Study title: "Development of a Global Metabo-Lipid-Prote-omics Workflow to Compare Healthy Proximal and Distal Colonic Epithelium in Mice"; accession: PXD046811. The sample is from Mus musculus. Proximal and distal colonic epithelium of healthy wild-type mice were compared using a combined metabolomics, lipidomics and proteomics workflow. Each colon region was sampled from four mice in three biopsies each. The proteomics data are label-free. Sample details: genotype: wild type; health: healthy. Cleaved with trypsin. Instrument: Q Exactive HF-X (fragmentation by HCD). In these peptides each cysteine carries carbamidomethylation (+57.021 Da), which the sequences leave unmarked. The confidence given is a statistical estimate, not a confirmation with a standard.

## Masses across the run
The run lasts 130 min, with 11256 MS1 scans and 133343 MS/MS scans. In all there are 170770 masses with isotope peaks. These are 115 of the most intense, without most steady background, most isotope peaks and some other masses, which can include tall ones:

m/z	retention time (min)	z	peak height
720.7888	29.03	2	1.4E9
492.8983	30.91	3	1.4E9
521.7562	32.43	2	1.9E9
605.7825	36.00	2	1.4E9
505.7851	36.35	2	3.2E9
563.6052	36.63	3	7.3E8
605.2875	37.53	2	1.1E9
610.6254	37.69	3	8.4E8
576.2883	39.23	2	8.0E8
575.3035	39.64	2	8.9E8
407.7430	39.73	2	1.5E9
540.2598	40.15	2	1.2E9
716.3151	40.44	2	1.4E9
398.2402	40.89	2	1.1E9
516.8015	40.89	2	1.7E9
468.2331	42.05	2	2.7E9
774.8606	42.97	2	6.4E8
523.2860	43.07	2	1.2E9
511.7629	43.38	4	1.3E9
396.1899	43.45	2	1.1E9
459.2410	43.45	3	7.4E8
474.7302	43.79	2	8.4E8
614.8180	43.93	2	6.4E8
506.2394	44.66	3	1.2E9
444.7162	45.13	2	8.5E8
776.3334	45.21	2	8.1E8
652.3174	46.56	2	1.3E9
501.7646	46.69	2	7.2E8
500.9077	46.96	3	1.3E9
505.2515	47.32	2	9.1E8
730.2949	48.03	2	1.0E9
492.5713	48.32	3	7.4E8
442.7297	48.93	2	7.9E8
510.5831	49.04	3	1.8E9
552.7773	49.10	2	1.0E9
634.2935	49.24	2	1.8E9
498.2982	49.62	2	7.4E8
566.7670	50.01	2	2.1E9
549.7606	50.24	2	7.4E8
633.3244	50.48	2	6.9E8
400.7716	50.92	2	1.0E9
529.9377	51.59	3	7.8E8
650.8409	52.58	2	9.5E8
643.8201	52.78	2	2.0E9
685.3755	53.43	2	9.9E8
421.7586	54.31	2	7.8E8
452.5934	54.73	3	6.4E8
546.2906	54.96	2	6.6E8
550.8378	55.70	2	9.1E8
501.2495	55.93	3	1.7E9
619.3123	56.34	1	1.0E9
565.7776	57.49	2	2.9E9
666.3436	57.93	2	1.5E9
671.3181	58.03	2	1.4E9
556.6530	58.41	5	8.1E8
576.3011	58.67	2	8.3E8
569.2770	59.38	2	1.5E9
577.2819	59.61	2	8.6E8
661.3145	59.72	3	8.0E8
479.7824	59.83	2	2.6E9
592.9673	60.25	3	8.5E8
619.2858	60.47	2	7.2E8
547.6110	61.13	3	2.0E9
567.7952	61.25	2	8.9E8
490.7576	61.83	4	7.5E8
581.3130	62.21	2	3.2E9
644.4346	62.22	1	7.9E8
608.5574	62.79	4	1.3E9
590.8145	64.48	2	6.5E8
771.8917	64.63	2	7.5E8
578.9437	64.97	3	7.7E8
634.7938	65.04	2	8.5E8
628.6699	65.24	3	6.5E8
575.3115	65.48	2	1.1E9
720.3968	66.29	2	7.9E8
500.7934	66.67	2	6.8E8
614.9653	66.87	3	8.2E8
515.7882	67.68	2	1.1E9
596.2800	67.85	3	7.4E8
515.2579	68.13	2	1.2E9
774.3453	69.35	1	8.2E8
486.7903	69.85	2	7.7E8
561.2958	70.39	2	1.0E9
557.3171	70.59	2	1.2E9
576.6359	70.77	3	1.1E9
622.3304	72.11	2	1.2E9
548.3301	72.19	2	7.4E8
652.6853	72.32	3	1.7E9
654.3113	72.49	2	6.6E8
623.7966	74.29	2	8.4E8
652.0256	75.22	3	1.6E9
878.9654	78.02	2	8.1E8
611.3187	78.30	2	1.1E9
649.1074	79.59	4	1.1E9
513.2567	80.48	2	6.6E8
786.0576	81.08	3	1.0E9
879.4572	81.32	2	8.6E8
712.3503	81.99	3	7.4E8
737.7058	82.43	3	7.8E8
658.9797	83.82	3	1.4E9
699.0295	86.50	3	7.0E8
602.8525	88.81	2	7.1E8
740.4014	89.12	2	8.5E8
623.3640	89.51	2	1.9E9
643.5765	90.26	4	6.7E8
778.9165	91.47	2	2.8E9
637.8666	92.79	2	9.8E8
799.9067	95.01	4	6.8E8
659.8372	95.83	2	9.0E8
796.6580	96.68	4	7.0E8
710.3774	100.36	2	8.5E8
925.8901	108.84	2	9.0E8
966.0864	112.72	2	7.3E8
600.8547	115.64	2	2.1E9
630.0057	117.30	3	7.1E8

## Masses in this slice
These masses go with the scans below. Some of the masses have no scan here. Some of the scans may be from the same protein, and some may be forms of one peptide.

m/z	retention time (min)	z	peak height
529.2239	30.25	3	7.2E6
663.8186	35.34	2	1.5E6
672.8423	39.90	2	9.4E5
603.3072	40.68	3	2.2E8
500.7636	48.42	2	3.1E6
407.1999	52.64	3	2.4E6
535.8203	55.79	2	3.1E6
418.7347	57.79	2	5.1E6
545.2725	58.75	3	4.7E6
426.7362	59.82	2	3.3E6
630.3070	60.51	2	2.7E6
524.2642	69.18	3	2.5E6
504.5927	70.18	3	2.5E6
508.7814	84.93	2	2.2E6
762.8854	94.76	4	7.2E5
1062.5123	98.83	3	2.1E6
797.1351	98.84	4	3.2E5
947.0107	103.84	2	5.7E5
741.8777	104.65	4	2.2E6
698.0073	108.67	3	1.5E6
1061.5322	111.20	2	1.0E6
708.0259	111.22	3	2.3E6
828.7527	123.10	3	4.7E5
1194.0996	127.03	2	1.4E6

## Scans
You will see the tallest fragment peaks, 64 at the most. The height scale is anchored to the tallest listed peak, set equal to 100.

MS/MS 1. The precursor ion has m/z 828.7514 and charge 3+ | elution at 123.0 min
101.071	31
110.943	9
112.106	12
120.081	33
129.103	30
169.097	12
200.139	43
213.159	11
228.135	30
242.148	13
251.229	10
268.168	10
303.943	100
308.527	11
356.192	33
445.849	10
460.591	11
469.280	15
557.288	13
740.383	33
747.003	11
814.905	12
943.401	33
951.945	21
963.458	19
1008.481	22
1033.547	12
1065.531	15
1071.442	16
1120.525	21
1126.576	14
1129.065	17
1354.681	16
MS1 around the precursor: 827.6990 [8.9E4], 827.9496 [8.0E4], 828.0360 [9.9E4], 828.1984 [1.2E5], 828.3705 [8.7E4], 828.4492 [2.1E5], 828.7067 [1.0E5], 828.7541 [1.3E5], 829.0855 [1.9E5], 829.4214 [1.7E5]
Assigned peaks: 943.401 y8; 1071.442 y9; 951.945 y16²⁺; 1008.481 y17²⁺; 1129.065 y19²⁺; 228.135 b2; 356.192 b3; 469.280 b4; 129.103 y1-H2O; 200.139 a2; 101.071 imm Q; 120.081 imm F
What it could be:
1) NLQLIQSIKDFLQSDEACFSK	fairly high, 90%
Source protein: E3 ubiquitin-protein ligase ZNF598 (Znf598, Q80YR4)

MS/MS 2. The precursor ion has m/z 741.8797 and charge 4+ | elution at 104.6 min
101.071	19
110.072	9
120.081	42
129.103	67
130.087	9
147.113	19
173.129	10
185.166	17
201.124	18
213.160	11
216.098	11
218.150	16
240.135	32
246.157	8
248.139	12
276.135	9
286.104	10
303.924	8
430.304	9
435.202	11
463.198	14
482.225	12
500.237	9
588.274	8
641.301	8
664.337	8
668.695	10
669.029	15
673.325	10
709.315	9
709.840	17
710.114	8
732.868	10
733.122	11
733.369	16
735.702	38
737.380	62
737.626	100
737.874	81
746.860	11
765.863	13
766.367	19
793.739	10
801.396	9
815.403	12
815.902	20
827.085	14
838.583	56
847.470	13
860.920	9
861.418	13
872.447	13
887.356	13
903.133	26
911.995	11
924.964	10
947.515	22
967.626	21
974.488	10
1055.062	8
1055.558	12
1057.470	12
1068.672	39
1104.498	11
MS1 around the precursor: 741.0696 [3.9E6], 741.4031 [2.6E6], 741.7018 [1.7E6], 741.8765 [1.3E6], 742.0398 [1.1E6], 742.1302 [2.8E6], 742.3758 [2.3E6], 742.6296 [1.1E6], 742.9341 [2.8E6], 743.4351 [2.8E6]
Assigned peaks: 147.113 y1; 218.150 y2; 664.337 y6; 801.396 y7; 1104.498 y10; 588.274 y11²⁺; 673.325 y13²⁺; 746.860 y14²⁺; 860.920 y16²⁺; 924.964 y17²⁺; 827.085 y23³⁺; 903.133 y25³⁺; 129.103 y1-H2O; 130.087 y1-NH3; 201.124 y2-NH3; 500.237 y9-H2O²⁺; 240.135 b2-H2O; 737.380 precursor-H2O⁴⁺; 737.626 precursor-NH3⁴⁺; 110.072 imm H; 120.081 imm F; 737.874 precursor-NH3⁴⁺+i; 861.418 y16²⁺+i
What it could be:
1) EKDLTEVSTLKDLFGLASSEHDLSMAK	high, 99%
Source protein: DCC-interacting protein 13-beta (Appl2, Q8K3G9)

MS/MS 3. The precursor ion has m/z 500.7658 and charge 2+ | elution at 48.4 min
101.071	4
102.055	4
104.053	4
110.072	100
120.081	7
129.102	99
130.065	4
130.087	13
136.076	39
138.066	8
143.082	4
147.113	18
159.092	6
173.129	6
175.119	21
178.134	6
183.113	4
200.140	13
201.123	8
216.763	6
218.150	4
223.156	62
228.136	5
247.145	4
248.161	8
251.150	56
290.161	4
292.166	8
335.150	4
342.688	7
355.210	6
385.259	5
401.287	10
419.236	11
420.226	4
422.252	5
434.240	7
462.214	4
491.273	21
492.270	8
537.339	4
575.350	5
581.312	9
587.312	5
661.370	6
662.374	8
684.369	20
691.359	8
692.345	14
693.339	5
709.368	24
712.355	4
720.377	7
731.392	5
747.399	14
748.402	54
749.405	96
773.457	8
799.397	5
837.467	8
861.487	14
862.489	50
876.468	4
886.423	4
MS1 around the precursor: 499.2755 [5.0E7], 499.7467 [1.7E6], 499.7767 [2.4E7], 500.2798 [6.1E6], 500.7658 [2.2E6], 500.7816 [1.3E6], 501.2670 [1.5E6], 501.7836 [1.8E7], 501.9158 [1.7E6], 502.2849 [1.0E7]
Assigned peaks: 147.113 y1; 248.161 y2; 434.240 y3; 581.312 y4; 709.368 y5; 837.467 y6; 419.236 y6²⁺; 292.166 b2; 420.226 b3; 129.102 y1-H2O; 130.087 y1-NH3; 691.359 y5-H2O; 692.345 y5-NH3; 101.071 imm Q; 120.081 imm F; 136.076 imm Y; 159.092 imm W
What it could be:
1) YKQFWTK	high, 99%
Source protein: Large ribosomal subunit protein mL55 (Mrpl55, Q9CZ83)

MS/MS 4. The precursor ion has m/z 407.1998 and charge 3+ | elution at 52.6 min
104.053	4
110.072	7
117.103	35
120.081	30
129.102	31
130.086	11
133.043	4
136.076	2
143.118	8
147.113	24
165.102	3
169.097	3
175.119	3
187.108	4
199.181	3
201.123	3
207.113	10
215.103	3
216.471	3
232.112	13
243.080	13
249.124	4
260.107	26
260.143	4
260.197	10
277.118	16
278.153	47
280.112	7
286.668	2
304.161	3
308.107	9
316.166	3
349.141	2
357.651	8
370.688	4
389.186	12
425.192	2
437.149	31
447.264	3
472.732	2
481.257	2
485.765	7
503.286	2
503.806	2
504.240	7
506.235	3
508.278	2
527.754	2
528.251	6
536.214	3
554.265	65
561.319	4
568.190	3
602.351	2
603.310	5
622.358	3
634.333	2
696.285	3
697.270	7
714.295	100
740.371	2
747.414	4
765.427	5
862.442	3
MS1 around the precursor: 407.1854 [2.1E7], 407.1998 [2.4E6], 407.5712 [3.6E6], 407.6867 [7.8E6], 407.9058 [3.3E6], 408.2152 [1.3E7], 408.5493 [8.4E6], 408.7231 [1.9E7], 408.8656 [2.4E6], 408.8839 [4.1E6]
Assigned peaks: 175.119 y1; 304.161 y2; 504.240 y4; 603.310 y5; 740.371 y6; 370.688 y6²⁺; 472.732 y8²⁺; 527.754 y9-H2O²⁺; 528.251 y9-NH3²⁺; 110.072 imm H; 120.081 imm F
What it could be:
1) FQGFHVAEER	fairly high, 90%
Source protein: 1-phosphatidylinositol 4,5-bisphosphate phosphodiesterase (Plcb4, Q91UZ1)

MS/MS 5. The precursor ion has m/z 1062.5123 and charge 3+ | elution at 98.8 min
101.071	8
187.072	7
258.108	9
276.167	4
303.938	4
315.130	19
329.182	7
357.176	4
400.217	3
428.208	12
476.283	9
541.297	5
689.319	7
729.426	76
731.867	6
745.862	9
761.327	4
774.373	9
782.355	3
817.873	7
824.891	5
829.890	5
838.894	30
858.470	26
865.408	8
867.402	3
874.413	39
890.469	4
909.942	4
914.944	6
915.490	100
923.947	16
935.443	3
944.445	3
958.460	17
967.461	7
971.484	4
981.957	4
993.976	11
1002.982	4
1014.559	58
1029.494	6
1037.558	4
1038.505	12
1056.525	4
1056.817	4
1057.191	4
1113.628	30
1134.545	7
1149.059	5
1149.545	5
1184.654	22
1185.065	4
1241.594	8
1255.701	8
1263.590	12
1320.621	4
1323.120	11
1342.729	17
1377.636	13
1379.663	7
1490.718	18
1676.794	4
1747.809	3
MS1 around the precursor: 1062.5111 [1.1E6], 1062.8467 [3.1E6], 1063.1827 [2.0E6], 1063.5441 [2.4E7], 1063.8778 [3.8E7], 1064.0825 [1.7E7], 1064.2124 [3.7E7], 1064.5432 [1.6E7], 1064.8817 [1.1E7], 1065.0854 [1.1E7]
Assigned peaks: 890.469 y7; 1037.558 y8; 1149.059 y19²⁺; 1241.594 y21²⁺; 1323.120 y22²⁺; 1379.663 y23²⁺; 187.072 b2; 315.130 b3; 428.208 b4; 541.297 b5; 1263.590 b22²⁺; 944.445 b17-H2O²⁺; 400.217 a4; 1056.525 precursor-H2O³⁺; 1056.817 precursor-NH3³⁺; 101.071 imm Q
What it could be:
1) DAQILYNAGENKWGTDEDKFTEVLCLR	fairly high, 90%
Source protein: Annexin A3 (Anxa3, O35639)

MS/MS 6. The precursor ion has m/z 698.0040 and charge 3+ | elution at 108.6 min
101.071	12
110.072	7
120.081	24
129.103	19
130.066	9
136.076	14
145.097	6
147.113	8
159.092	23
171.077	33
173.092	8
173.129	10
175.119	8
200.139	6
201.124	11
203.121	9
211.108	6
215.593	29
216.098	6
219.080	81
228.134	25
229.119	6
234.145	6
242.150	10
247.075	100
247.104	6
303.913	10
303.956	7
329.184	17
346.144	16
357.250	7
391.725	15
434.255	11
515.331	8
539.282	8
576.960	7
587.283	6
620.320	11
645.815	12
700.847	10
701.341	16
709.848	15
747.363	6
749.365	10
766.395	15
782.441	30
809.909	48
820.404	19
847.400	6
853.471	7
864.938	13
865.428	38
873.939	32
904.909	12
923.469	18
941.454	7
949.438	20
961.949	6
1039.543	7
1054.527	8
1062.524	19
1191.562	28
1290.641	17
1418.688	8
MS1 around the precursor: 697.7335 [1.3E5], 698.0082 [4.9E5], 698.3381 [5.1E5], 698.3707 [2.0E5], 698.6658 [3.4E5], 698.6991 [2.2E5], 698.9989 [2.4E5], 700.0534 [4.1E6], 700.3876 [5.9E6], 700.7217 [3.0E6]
Assigned peaks: 175.119 y1; 434.255 y3; 620.320 y5; 749.365 y6; 820.404 y7; 949.438 y8; 1062.524 y9; 1191.562 y10; 1290.641 y11; 645.815 y11²⁺; 1418.688 y12; 709.848 y12²⁺; 766.395 y13²⁺; 809.909 y14²⁺; 873.939 y15²⁺; 923.469 y16²⁺; 247.075 b2; 346.144 b3; 587.283 y10-H2O²⁺; 700.847 y12-H2O²⁺; 701.341 y12-NH3²⁺; 864.938 y15-H2O²⁺; 865.428 y15-NH3²⁺; 219.080 a2; 173.129 SI-CO internal; 200.139 VQ-CO internal; 201.124 SI internal; 211.108 VE-H2O internal; 216.098 QS internal; 228.134 VQ internal; 229.119 VE internal; 242.150 IQ internal; 329.184 QSI internal; 101.071 imm Q
What it could be:
1) DMVQSIQVELEAEADKMR	high, 99%
Source protein: DCC-interacting protein 13-beta (Appl2, Q8K3G9)

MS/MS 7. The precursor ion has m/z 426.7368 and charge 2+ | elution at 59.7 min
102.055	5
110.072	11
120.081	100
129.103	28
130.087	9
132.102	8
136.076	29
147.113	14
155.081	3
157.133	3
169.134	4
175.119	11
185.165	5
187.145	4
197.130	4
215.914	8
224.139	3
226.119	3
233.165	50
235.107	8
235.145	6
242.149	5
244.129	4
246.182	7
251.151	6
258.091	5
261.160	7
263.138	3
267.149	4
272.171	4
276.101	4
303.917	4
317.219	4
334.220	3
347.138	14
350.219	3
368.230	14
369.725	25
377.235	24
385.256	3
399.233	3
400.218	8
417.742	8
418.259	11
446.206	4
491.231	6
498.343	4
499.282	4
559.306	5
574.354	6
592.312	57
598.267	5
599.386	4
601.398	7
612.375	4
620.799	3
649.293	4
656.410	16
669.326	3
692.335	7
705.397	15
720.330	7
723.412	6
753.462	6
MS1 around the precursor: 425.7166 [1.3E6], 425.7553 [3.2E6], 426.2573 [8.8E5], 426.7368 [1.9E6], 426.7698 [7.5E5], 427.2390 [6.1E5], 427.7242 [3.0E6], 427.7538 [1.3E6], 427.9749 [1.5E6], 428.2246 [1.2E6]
Assigned peaks: 147.113 y1; 246.182 y2; 317.219 y3; 592.312 y6; 705.397 y7; 261.160 b2; 129.103 y1-H2O; 130.087 y1-NH3; 233.165 a2; 258.091 GSM-H2O internal; 276.101 GSM internal; 347.138 GSMA internal; 120.081 imm F
What it could be:
1) FLGSMAVK	high, 99%
Source protein: DCC-interacting protein 13-beta (Appl2, Q8K3G9)

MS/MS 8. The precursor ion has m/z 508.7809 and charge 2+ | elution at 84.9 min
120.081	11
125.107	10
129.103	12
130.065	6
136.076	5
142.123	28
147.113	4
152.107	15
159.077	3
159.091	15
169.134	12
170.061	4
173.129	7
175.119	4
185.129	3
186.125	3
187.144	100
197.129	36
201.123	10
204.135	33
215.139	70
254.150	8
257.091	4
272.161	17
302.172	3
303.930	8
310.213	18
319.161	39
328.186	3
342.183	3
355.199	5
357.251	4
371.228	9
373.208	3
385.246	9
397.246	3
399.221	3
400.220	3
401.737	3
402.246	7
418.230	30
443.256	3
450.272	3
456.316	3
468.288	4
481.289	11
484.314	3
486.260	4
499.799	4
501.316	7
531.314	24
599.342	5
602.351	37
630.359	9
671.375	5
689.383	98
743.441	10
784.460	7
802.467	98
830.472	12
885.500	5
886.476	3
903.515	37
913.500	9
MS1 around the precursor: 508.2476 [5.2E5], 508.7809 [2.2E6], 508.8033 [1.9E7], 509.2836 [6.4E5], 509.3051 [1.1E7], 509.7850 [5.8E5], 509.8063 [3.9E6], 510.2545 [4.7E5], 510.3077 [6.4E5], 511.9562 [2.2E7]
Assigned peaks: 175.119 y1; 402.246 y3; 501.316 y4; 630.359 y5; 743.441 y6; 830.472 y7; 159.091 imm W
What it could be:
1) WSLEVLNR	fairly high, 90%
Source protein: Rab-like protein 3 (Rabl3, Q9D4V7)
Likely co-fragmented peptide: LTLSALVDGK, 2+, precursor 508.80. Ions: 147.113 y1; 204.135 y2; 215.139 b2; 319.161 y3; 418.230 y4; 531.314 y5; 602.351 y6; 689.383 y7; 802.467 y8; 903.515 y9

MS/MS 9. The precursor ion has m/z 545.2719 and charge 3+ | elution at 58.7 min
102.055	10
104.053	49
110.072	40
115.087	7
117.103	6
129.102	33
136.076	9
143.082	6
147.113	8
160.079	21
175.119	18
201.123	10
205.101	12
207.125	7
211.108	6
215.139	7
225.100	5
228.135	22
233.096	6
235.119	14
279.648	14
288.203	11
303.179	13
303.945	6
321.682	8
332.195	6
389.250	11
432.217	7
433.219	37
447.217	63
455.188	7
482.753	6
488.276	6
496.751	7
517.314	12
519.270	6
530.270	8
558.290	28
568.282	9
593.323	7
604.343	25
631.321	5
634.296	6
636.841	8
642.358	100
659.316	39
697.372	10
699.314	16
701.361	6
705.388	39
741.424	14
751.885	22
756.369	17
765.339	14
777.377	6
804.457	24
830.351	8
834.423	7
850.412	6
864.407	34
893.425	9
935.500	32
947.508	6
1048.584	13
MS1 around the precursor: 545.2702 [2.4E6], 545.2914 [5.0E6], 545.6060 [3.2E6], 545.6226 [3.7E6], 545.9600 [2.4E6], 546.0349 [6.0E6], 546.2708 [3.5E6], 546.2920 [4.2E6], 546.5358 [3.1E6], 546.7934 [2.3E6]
Assigned peaks: 175.119 y1; 288.203 y2; 389.250 y3; 517.314 y4; 604.343 y5; 705.388 y6; 804.457 y7; 935.500 y8; 1048.584 y9; 593.323 y10²⁺; 636.841 y11²⁺; 701.361 y12²⁺; 751.885 y13²⁺; 233.096 b2; 699.314 b6; 830.351 b7; 205.101 a2; 455.188 TESH internal; 102.055 imm E; 104.053 imm M; 110.072 imm H
What it could be:
1) MTESHLMVTSQTLR	high, 99%
Source protein: DCC-interacting protein 13-beta (Appl2, Q8K3G9)

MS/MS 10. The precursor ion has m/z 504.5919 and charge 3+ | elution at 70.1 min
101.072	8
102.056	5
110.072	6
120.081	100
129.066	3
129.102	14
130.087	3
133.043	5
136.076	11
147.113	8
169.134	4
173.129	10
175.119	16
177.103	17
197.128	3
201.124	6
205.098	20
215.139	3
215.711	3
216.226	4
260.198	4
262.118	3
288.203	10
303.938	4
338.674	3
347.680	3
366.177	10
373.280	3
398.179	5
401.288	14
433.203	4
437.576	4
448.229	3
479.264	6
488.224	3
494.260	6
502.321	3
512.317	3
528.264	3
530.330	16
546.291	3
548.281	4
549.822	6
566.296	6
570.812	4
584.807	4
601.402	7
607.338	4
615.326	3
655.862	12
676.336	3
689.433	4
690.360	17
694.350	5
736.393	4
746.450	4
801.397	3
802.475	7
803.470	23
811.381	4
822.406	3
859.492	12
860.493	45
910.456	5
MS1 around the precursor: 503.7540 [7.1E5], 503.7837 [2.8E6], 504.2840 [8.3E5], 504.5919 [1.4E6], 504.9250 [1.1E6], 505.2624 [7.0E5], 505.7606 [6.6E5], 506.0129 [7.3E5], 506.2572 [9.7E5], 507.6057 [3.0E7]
Assigned peaks: 175.119 y1; 288.203 y2; 401.288 y3; 530.330 y4; 690.360 y5; 366.177 b3; 479.264 b4; 566.296 b5; 694.350 b6; 347.680 b6²⁺; 822.406 b7; 512.317 y4-H2O; 801.397 y6-NH3; 548.281 b5-H2O; 676.336 b6-H2O; 338.674 b6-H2O²⁺; 201.124 a2; 101.072 imm Q; 102.056 imm E; 110.072 imm H; 133.043 imm C(cam)
What it could be:
1) DLHLSQQCELLR	high, 99%
Source protein: 1-phosphatidylinositol 4,5-bisphosphate phosphodiesterase (Plcb4, Q91UZ1)
Likely co-fragmented peptide: FGGGSVELLK, 2+, precursor 503.78. Ions: 147.113 y1; 205.098 b2; 260.198 y2; 262.118 b3; 373.280 y3; 502.321 y4; 859.492 y9

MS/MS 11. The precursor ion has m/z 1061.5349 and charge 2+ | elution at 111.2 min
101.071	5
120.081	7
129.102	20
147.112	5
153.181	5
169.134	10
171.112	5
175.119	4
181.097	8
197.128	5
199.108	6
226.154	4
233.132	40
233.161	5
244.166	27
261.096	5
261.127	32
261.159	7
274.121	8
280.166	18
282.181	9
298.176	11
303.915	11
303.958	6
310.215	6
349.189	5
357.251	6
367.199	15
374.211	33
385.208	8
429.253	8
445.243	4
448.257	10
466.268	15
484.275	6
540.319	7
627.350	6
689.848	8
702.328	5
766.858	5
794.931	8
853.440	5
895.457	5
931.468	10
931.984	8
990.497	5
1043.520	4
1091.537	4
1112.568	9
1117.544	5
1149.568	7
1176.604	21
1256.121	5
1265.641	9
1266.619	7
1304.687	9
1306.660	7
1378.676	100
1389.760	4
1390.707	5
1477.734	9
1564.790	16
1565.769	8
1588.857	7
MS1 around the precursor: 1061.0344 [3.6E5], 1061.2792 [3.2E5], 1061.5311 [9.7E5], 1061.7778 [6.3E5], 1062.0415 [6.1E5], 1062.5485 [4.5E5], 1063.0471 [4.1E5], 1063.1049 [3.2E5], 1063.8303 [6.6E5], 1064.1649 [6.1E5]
Assigned peaks: 147.112 y1; 1265.641 y11; 1588.857 y14; 794.931 y14²⁺; 274.121 b3; 129.102 y1-H2O; 101.071 imm Q; 120.081 imm F
What it could be:
1) AAMMEPLIGFAHGQINFFK	fairly high, 90%
Source protein: DCC-interacting protein 13-beta (Appl2, Q8K3G9)

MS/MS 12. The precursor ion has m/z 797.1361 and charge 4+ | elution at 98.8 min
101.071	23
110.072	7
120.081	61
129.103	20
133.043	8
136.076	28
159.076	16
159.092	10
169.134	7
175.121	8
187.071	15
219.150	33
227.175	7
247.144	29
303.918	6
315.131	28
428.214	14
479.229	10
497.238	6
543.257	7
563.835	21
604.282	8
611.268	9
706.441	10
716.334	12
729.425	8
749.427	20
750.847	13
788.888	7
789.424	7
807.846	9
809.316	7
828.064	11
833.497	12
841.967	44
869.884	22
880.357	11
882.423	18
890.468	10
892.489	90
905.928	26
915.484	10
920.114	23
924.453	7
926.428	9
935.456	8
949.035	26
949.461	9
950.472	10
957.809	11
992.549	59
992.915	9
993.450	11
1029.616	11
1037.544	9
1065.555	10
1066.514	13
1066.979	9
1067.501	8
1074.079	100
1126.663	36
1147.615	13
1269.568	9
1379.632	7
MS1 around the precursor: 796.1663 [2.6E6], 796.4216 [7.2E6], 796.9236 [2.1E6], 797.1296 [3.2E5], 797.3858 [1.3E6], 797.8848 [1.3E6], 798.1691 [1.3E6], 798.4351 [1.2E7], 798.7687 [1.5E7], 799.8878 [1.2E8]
Same neutral mass as scan 5, in a different charge state and at about the same time. The peaks in common include scan 5's b2, b3, b4, y7 and y8.
Assigned peaks: 175.121 y1; 789.424 y6; 890.468 y7; 1037.544 y8; 828.064 y21³⁺; 882.423 y22³⁺; 920.114 y23³⁺; 957.809 y24³⁺; 187.071 b2; 315.131 b3; 428.214 b4; 1147.615 y9-H2O; 926.428 y15-NH3²⁺; 159.076 a2; 101.071 imm Q; 120.081 imm F; 133.043 imm C(cam); 136.076 imm Y; 159.092 imm W
What it could be:
1) DAQILYNAGENKWGTDEDKFTEVLCLR	fairly high, 90%
Source protein: Annexin A3 (Anxa3, O35639)

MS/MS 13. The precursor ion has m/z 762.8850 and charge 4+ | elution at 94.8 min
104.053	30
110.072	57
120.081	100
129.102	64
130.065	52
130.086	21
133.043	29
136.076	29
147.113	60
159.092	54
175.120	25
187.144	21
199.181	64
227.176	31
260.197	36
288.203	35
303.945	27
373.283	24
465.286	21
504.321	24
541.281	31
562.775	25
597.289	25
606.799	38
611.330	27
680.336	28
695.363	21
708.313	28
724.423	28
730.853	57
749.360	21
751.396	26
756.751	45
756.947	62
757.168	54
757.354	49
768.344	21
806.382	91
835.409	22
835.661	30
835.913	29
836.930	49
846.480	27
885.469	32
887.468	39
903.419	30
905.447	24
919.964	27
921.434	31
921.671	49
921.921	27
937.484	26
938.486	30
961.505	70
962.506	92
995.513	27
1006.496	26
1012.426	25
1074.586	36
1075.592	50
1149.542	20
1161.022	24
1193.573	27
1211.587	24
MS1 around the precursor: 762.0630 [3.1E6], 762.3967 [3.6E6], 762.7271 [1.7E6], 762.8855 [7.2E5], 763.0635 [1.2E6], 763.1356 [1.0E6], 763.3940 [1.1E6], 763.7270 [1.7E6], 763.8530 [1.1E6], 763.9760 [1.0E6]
Assigned peaks: 175.120 y1; 288.203 y2; 749.360 y6; 806.382 y7; 905.447 y8; 1006.496 y9; 751.396 b13²⁺; 836.930 b15²⁺; 885.469 b16²⁺; 919.964 b17-H2O²⁺; 110.072 imm H; 133.043 imm C(cam); 159.092 imm W
What it could be:
1) SSLVHLLCHNQVLGNPSWTVGCSVDIR	fairly high, 90%
Source protein: Rab-like protein 3 (Rabl3, Q9D4V7)
Likely co-fragmented peptide: IITHPNFNGNTLDNDIMLIK, 3+, precursor 761.73. Ions: 147.113 y1; 227.176 b2; 260.197 y2; 373.283 y3; 504.321 y4; 846.480 y7; 937.484 b8; 961.505 y8; 1074.586 y9

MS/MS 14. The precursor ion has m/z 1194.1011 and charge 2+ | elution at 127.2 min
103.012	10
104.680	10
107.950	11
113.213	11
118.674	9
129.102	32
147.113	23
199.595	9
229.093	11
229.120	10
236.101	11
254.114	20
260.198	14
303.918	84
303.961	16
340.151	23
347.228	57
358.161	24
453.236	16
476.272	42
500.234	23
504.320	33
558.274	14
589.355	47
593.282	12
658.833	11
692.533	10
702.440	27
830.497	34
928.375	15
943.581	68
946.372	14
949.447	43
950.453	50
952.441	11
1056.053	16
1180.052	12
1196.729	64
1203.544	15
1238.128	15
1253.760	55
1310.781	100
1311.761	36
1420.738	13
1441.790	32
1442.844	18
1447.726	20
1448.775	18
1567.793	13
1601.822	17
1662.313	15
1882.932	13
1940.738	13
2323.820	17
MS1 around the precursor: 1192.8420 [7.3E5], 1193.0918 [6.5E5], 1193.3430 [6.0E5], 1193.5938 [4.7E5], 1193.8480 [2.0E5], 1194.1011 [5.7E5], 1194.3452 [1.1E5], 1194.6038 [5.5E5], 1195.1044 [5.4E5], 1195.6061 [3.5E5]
Assigned peaks: 147.113 y1; 260.198 y2; 347.228 y3; 476.272 y4; 589.355 y5; 702.440 y6; 830.497 y7; 943.581 y8; 1196.729 y11; 1253.760 y12; 1310.781 y13; 1441.790 y14; 1601.822 y15; 358.161 b3; 558.274 b5; 129.102 y1-H2O; 950.453 y18-NH3²⁺; 340.151 b3-H2O; 453.236 b4-H2O; 928.375 b8-H2O; 229.093 NN internal; 229.120 LD internal
What it could be:
1) ELDLSNNCMGGPGVLQLLESLK	high, 99%
Source protein: Ribonuclease inhibitor (Rnh1, Q91VI7)

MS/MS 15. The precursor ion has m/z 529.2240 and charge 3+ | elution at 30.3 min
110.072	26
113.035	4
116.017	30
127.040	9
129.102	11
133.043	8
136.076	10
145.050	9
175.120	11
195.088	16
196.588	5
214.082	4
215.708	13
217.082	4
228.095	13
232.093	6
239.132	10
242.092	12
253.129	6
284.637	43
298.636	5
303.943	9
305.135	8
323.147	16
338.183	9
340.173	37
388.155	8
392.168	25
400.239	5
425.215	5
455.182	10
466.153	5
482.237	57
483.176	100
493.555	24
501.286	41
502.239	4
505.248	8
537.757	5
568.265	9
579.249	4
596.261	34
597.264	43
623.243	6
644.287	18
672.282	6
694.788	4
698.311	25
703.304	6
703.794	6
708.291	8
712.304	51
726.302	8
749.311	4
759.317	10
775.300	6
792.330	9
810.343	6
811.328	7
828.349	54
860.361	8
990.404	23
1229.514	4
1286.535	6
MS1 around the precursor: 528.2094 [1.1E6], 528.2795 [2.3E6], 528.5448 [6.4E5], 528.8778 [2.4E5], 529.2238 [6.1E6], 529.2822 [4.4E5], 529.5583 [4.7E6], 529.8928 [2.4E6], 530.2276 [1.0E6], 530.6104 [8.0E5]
Assigned peaks: nothing assigned
What it could be: unknown

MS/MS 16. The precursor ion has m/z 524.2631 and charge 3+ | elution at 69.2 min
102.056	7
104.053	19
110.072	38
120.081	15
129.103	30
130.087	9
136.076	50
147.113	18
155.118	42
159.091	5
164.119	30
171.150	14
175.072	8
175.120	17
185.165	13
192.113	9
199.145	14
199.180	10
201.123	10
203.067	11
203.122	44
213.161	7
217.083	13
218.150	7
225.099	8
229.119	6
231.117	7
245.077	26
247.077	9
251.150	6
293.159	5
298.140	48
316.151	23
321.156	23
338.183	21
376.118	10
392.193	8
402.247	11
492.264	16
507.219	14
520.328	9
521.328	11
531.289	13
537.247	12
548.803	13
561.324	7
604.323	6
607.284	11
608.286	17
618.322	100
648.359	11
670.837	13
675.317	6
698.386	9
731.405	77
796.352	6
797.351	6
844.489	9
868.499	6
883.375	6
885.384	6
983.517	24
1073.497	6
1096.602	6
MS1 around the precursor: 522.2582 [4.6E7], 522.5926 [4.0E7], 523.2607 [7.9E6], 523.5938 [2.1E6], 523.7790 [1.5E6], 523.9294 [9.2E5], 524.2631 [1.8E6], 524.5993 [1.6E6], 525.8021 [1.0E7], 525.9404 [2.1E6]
Assigned peaks: 147.113 y1; 218.150 y2; 561.324 y5; 698.386 y6; 868.499 y8; 983.517 y9; 492.264 y9²⁺; 1096.602 y10; 548.803 y10²⁺; 670.837 y12²⁺; 231.117 b2; 129.103 y1-H2O; 130.087 y1-NH3; 201.123 y2-NH3; 604.323 y11-H2O²⁺; 203.122 a2; 376.118 MDE internal; 102.056 imm E; 104.053 imm M; 110.072 imm H
What it could be:
1) VMDELN[Deamidated]GLHTELAK	high, 99%
Source protein: DCC-interacting protein 13-beta (Appl2, Q8K3G9)

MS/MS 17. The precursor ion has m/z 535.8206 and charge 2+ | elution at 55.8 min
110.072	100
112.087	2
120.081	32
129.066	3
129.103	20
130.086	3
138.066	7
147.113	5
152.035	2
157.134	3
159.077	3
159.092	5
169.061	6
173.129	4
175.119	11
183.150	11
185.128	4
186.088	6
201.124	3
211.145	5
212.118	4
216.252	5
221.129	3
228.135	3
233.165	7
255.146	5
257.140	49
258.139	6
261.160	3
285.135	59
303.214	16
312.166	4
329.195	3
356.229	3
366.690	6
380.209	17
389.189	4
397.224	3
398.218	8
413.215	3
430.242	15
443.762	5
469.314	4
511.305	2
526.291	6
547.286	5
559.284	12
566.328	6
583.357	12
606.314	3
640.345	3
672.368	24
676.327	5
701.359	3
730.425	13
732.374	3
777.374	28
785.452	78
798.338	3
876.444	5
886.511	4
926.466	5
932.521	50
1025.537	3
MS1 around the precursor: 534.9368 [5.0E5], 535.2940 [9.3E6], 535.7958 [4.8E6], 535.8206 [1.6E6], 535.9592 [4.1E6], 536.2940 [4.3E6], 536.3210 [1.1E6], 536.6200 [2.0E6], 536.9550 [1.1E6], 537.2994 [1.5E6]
Assigned peaks: 175.119 y1; 303.214 y2; 186.088 b2; 526.291 b5; 169.061 b2-NH3; 112.087 imm R-NH3
What it could be:
1) QGIINELKR	very low, 25%
2) other	medium, 75%
Source protein: Protein INCA1 (Inca1, Q6PKN7), if the peptide is right
Likely co-fragmented peptide: HFLIETGPR, 2+, precursor 535.29. Ions: 285.135 b2; 329.195 y3; 398.218 b3; 430.242 y4; 511.305 b4; 559.284 y5; 640.345 b5; 672.368 y6; 785.452 y7; 932.521 y8

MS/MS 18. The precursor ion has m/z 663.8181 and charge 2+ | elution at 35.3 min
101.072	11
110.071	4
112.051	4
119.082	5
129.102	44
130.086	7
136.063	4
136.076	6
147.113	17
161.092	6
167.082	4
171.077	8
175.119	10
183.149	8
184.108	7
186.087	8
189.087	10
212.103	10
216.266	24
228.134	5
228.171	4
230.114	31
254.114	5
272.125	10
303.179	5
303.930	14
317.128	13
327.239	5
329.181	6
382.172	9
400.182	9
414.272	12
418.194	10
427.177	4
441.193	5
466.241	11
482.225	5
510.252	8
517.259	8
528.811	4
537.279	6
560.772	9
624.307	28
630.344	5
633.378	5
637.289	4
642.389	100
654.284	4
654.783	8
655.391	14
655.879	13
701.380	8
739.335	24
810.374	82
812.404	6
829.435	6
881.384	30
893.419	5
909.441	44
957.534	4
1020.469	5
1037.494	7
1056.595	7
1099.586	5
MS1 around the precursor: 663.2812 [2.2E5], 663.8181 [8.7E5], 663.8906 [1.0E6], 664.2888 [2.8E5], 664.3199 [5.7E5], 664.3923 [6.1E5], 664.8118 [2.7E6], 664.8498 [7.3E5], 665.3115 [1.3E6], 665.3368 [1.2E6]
Assigned peaks: 175.119 y1; 303.179 y2; 466.241 y3; 537.279 y4; 624.307 y5; 739.335 y6; 810.374 y7; 909.441 y8; 1037.494 y9; 189.087 b2; 418.194 b4; 517.259 b5; 1020.469 y9-NH3; 510.252 y9-H2O²⁺; 560.772 y10-H2O²⁺; 171.077 b2-H2O; 272.125 b3-H2O; 400.182 b4-H2O; 161.092 a2; 329.181 TQV internal; 101.072 imm Q; 136.076 imm Y
What it could be:
1) STTQVADSAYQR	high, 99%
Source protein: Exocyst complex component 4 (Exoc4, O35382)

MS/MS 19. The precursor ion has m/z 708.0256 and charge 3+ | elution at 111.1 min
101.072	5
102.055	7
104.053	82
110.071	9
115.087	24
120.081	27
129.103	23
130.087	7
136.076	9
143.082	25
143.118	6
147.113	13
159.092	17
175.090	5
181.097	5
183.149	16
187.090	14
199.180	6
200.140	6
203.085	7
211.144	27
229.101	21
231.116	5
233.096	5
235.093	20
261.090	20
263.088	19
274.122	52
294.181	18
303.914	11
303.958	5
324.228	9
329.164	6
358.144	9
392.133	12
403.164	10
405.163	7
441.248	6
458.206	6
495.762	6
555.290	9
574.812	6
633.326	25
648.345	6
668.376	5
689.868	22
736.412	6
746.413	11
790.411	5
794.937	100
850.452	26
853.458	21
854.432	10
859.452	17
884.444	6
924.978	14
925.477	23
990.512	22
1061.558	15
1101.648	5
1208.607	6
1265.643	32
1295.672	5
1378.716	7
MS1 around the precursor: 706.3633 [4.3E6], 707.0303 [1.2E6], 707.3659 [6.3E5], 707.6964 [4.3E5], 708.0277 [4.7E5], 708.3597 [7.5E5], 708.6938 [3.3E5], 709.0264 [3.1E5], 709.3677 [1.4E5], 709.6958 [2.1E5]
Same neutral mass as scan 11, at another charge and at about the same time. Shared peaks include scan 11's b3, y1, y11 and y14²⁺.
Assigned peaks: 147.113 y1; 294.181 y2; 441.248 y3; 555.290 y4; 668.376 y5; 853.458 y7; 990.512 y8; 495.762 y8²⁺; 1061.558 y9; 1265.643 y11; 633.326 y11²⁺; 1378.716 y12; 689.868 y12²⁺; 746.413 y13²⁺; 794.937 y14²⁺; 859.452 y15²⁺; 924.978 y16²⁺; 143.082 b2; 274.122 b3; 405.163 b4; 129.103 y1-H2O; 130.087 y1-NH3; 850.452 y15-H2O²⁺; 115.087 a2; 175.090 AM-CO internal; 183.149 PL-CO internal; 203.085 AM internal; 211.144 PL internal; 233.096 ME-CO internal; 235.093 MM-CO internal; 261.090 ME internal; 263.088 MM internal; 324.228 PLI internal; 358.144 MEP internal; 392.133 MME internal; 101.072 imm Q; 102.055 imm E; 104.053 imm M; 110.071 imm H; 120.081 imm F; 925.477 y16²⁺+i
What it could be:
1) AAMMEPLIGFAHGQINFFK	high, 99%
Source protein: DCC-interacting protein 13-beta (Appl2, Q8K3G9)

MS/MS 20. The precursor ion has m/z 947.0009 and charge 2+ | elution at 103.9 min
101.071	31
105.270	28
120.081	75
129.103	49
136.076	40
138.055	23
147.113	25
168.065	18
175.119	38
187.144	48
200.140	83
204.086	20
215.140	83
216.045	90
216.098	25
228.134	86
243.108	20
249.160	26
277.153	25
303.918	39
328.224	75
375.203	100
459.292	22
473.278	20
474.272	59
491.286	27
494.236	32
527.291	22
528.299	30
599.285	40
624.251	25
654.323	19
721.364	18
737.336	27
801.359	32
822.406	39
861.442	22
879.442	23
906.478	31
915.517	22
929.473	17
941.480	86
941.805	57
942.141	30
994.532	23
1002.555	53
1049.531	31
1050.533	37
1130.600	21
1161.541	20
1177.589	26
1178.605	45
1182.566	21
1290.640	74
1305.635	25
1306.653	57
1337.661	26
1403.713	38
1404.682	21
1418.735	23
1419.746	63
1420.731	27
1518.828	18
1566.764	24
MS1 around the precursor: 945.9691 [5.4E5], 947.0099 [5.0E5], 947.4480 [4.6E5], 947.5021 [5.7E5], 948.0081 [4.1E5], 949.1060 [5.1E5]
Assigned peaks: 175.119 y1; 494.236 y4; 721.364 y6; 822.406 y7; 1050.533 y9; 1178.605 y10; 1306.653 y11; 1419.746 y12; 228.134 b2; 375.203 b3; 474.272 b4; 1161.541 y10-NH3; 941.480 b8-NH3; 200.140 a2; 101.071 imm Q; 120.081 imm F
What it could be:
1) NIFVLQQN[Deamidated]LTNITMSR	fairly high, 85%
2) NIFVLQQ[Deamidated]NLTNITMSR	very low, 5%
These differ only in where the modification sits.
Source protein: Exocyst complex component 4 (Exoc4, O35382)

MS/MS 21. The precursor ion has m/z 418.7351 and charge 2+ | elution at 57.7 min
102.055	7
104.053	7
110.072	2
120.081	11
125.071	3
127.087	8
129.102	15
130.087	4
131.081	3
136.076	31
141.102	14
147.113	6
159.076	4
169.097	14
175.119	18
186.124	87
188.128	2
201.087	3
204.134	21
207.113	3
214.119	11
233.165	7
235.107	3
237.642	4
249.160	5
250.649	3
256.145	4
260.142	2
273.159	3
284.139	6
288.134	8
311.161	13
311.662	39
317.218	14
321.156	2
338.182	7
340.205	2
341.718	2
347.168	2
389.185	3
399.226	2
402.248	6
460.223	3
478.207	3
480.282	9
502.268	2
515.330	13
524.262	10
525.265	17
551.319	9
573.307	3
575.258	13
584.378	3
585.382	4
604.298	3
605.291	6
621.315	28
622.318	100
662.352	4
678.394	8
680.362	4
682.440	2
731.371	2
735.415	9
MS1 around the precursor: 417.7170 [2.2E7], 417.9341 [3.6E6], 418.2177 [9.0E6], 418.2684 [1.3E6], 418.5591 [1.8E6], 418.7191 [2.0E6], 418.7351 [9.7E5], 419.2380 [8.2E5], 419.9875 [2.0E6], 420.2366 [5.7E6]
Assigned peaks: 175.119 y1; 402.248 y3; 515.330 y4; 678.394 y5; 735.415 y6; 159.076 b2; 662.352 b6; 131.081 a2; 136.076 imm Y
What it could be:
1) TGYLNLR	fairly high, 90%
Source protein: DCC-interacting protein 13-beta (Appl2, Q8K3G9)
Likely co-fragmented peptide: MKEIAEAYLGK, 3+, precursor 418.23. Ions: 147.113 y1; 204.134 y2; 260.142 b2; 317.218 y3; 389.185 b3; 480.282 y4; 502.268 b4; 551.319 y5; 573.307 b5; 680.362 y6

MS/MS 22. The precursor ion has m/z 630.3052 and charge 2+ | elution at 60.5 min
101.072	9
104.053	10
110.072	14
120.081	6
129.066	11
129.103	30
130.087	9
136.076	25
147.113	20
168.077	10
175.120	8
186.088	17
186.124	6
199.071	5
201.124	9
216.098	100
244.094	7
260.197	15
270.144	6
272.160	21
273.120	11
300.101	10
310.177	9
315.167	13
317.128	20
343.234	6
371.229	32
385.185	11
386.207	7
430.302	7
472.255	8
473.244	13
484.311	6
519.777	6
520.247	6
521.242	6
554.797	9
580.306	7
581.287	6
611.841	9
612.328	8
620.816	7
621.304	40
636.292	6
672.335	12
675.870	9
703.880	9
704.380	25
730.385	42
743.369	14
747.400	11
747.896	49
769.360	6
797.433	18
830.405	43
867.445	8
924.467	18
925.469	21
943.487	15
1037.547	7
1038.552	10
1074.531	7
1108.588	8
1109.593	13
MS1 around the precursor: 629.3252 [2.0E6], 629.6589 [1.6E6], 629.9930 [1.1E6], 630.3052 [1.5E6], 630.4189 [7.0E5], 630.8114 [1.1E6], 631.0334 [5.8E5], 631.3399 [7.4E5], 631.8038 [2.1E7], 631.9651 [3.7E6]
Assigned peaks: 147.113 y1; 310.177 y2; 473.244 y3; 672.335 y5; 743.369 y6; 830.405 y7; 943.487 y8; 1074.531 y9; 186.088 b2; 317.128 b3; 129.103 y1-H2O; 130.087 y1-NH3; 168.077 b2-H2O; 300.101 b3-NH3; 769.360 b8-H2O; 101.072 a1; 621.304 precursor-H2O²⁺; 272.160 ISA internal; 104.053 imm M; 136.076 imm Y
What it could be:
1) QGMISAAQYYK	fairly high, 90%
Source protein: E3 ubiquitin-protein ligase ZNF598 (Znf598, Q80YR4)

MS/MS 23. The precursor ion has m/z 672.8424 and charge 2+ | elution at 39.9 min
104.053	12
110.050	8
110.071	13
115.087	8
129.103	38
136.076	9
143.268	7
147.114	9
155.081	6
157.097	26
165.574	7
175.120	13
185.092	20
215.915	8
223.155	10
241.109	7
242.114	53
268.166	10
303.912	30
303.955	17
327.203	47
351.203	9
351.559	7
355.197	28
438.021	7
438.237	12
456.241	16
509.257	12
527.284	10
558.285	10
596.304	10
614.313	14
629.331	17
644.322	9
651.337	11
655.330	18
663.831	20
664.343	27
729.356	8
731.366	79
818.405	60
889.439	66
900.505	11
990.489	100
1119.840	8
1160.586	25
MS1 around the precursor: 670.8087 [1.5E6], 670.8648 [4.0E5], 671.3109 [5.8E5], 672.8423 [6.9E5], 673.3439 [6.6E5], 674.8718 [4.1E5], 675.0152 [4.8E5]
Assigned peaks: 175.120 y1; 731.366 y7; 818.405 y8; 889.439 y9; 990.489 y10; 1160.586 y12; 629.331 y13²⁺; 185.092 b2; 242.114 b3; 355.197 b4; 456.241 b5; 527.284 b6; 614.313 b7; 438.237 b5-H2O; 596.304 b7-H2O; 157.097 a2; 327.203 a4; 663.831 precursor-H2O²⁺; 155.081 PG internal; 268.166 PGL internal
What it could be:
1) SPGLTASPTSSPSR	high, 99%
Source protein: FHF complex subunit HOOK-interacting protein 1B (Fhip1b, Q3U2I3)

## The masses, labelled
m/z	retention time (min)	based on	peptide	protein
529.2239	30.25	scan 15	unknown	-
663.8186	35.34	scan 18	STTQVADSAYQR	Exoc4
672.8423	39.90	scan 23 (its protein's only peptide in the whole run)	SPGLTASPTSSPSR	Fhip1b (rests on one peptide)
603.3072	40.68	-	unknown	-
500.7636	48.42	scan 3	YKQFWTK	Mrpl55
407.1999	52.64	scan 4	FQGFHVAEER	Plcb4
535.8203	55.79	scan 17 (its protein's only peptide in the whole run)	QGIINELKR (only a guess)	Inca1, if the peptide is right (rests on one peptide)
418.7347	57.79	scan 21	TGYLNLR	Appl2
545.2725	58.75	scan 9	MTESHLMVTSQTLR	Appl2
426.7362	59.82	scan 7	FLGSMAVK	Appl2
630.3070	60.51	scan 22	QGMISAAQYYK	Znf598
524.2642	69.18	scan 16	VMDELN[Deamidated]GLHTELAK	Appl2
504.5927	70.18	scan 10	DLHLSQQCELLR	Plcb4
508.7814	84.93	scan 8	WSLEVLNR	Rabl3
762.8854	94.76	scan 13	SSLVHLLCHNQVLGNPSWTVGCSVDIR	Rabl3
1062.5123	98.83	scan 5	DAQILYNAGENKWGTDEDKFTEVLCLR	Anxa3
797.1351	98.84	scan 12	DAQILYNAGENKWGTDEDKFTEVLCLR	Anxa3
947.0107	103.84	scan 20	NIFVLQQN[Deamidated]LTNITMSR (site uncertain)	Exoc4
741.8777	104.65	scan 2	EKDLTEVSTLKDLFGLASSEHDLSMAK	Appl2
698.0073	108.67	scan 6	DMVQSIQVELEAEADKMR	Appl2
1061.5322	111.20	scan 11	AAMMEPLIGFAHGQINFFK	Appl2
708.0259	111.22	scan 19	AAMMEPLIGFAHGQINFFK	Appl2
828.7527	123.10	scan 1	NLQLIQSIKDFLQSDEACFSK	Znf598
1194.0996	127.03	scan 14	ELDLSNNCMGGPGVLQLLESLK	Rnh1

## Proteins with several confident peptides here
- Scans 1 and 22: 2 peptides of E3 ubiquitin-protein ligase ZNF598 (Znf598, Q80YR4). These scans cover residues 761-781 and 791-801 of its 908 residues.
- Scans 2, 6, 7, 9, 11, 16, 19 and 21: 7 peptides of DCC-interacting protein 13-beta (Appl2, Q8K3G9). These scans cover residues 92-105, 120-146, 194-212, 231-248, 281-287, 496-503 and 530-543 of its 662 residues.
- Scans 4 and 10: 2 peptides of 1-phosphatidylinositol 4,5-bisphosphate phosphodiesterase (Plcb4, Q91UZ1). These scans cover residues 577-586 and 1040-1051 of its 1175 residues.
- Scans 8 and 13: 2 peptides of Rab-like protein 3 (Rabl3, Q9D4V7). These scans cover residues 20-46 and 109-116 of its 236 residues.
- Scans 18 and 20: 2 peptides of Exocyst complex component 4 (Exoc4, O35382). These scans cover residues 315-326 and 874-889 of its 975 residues.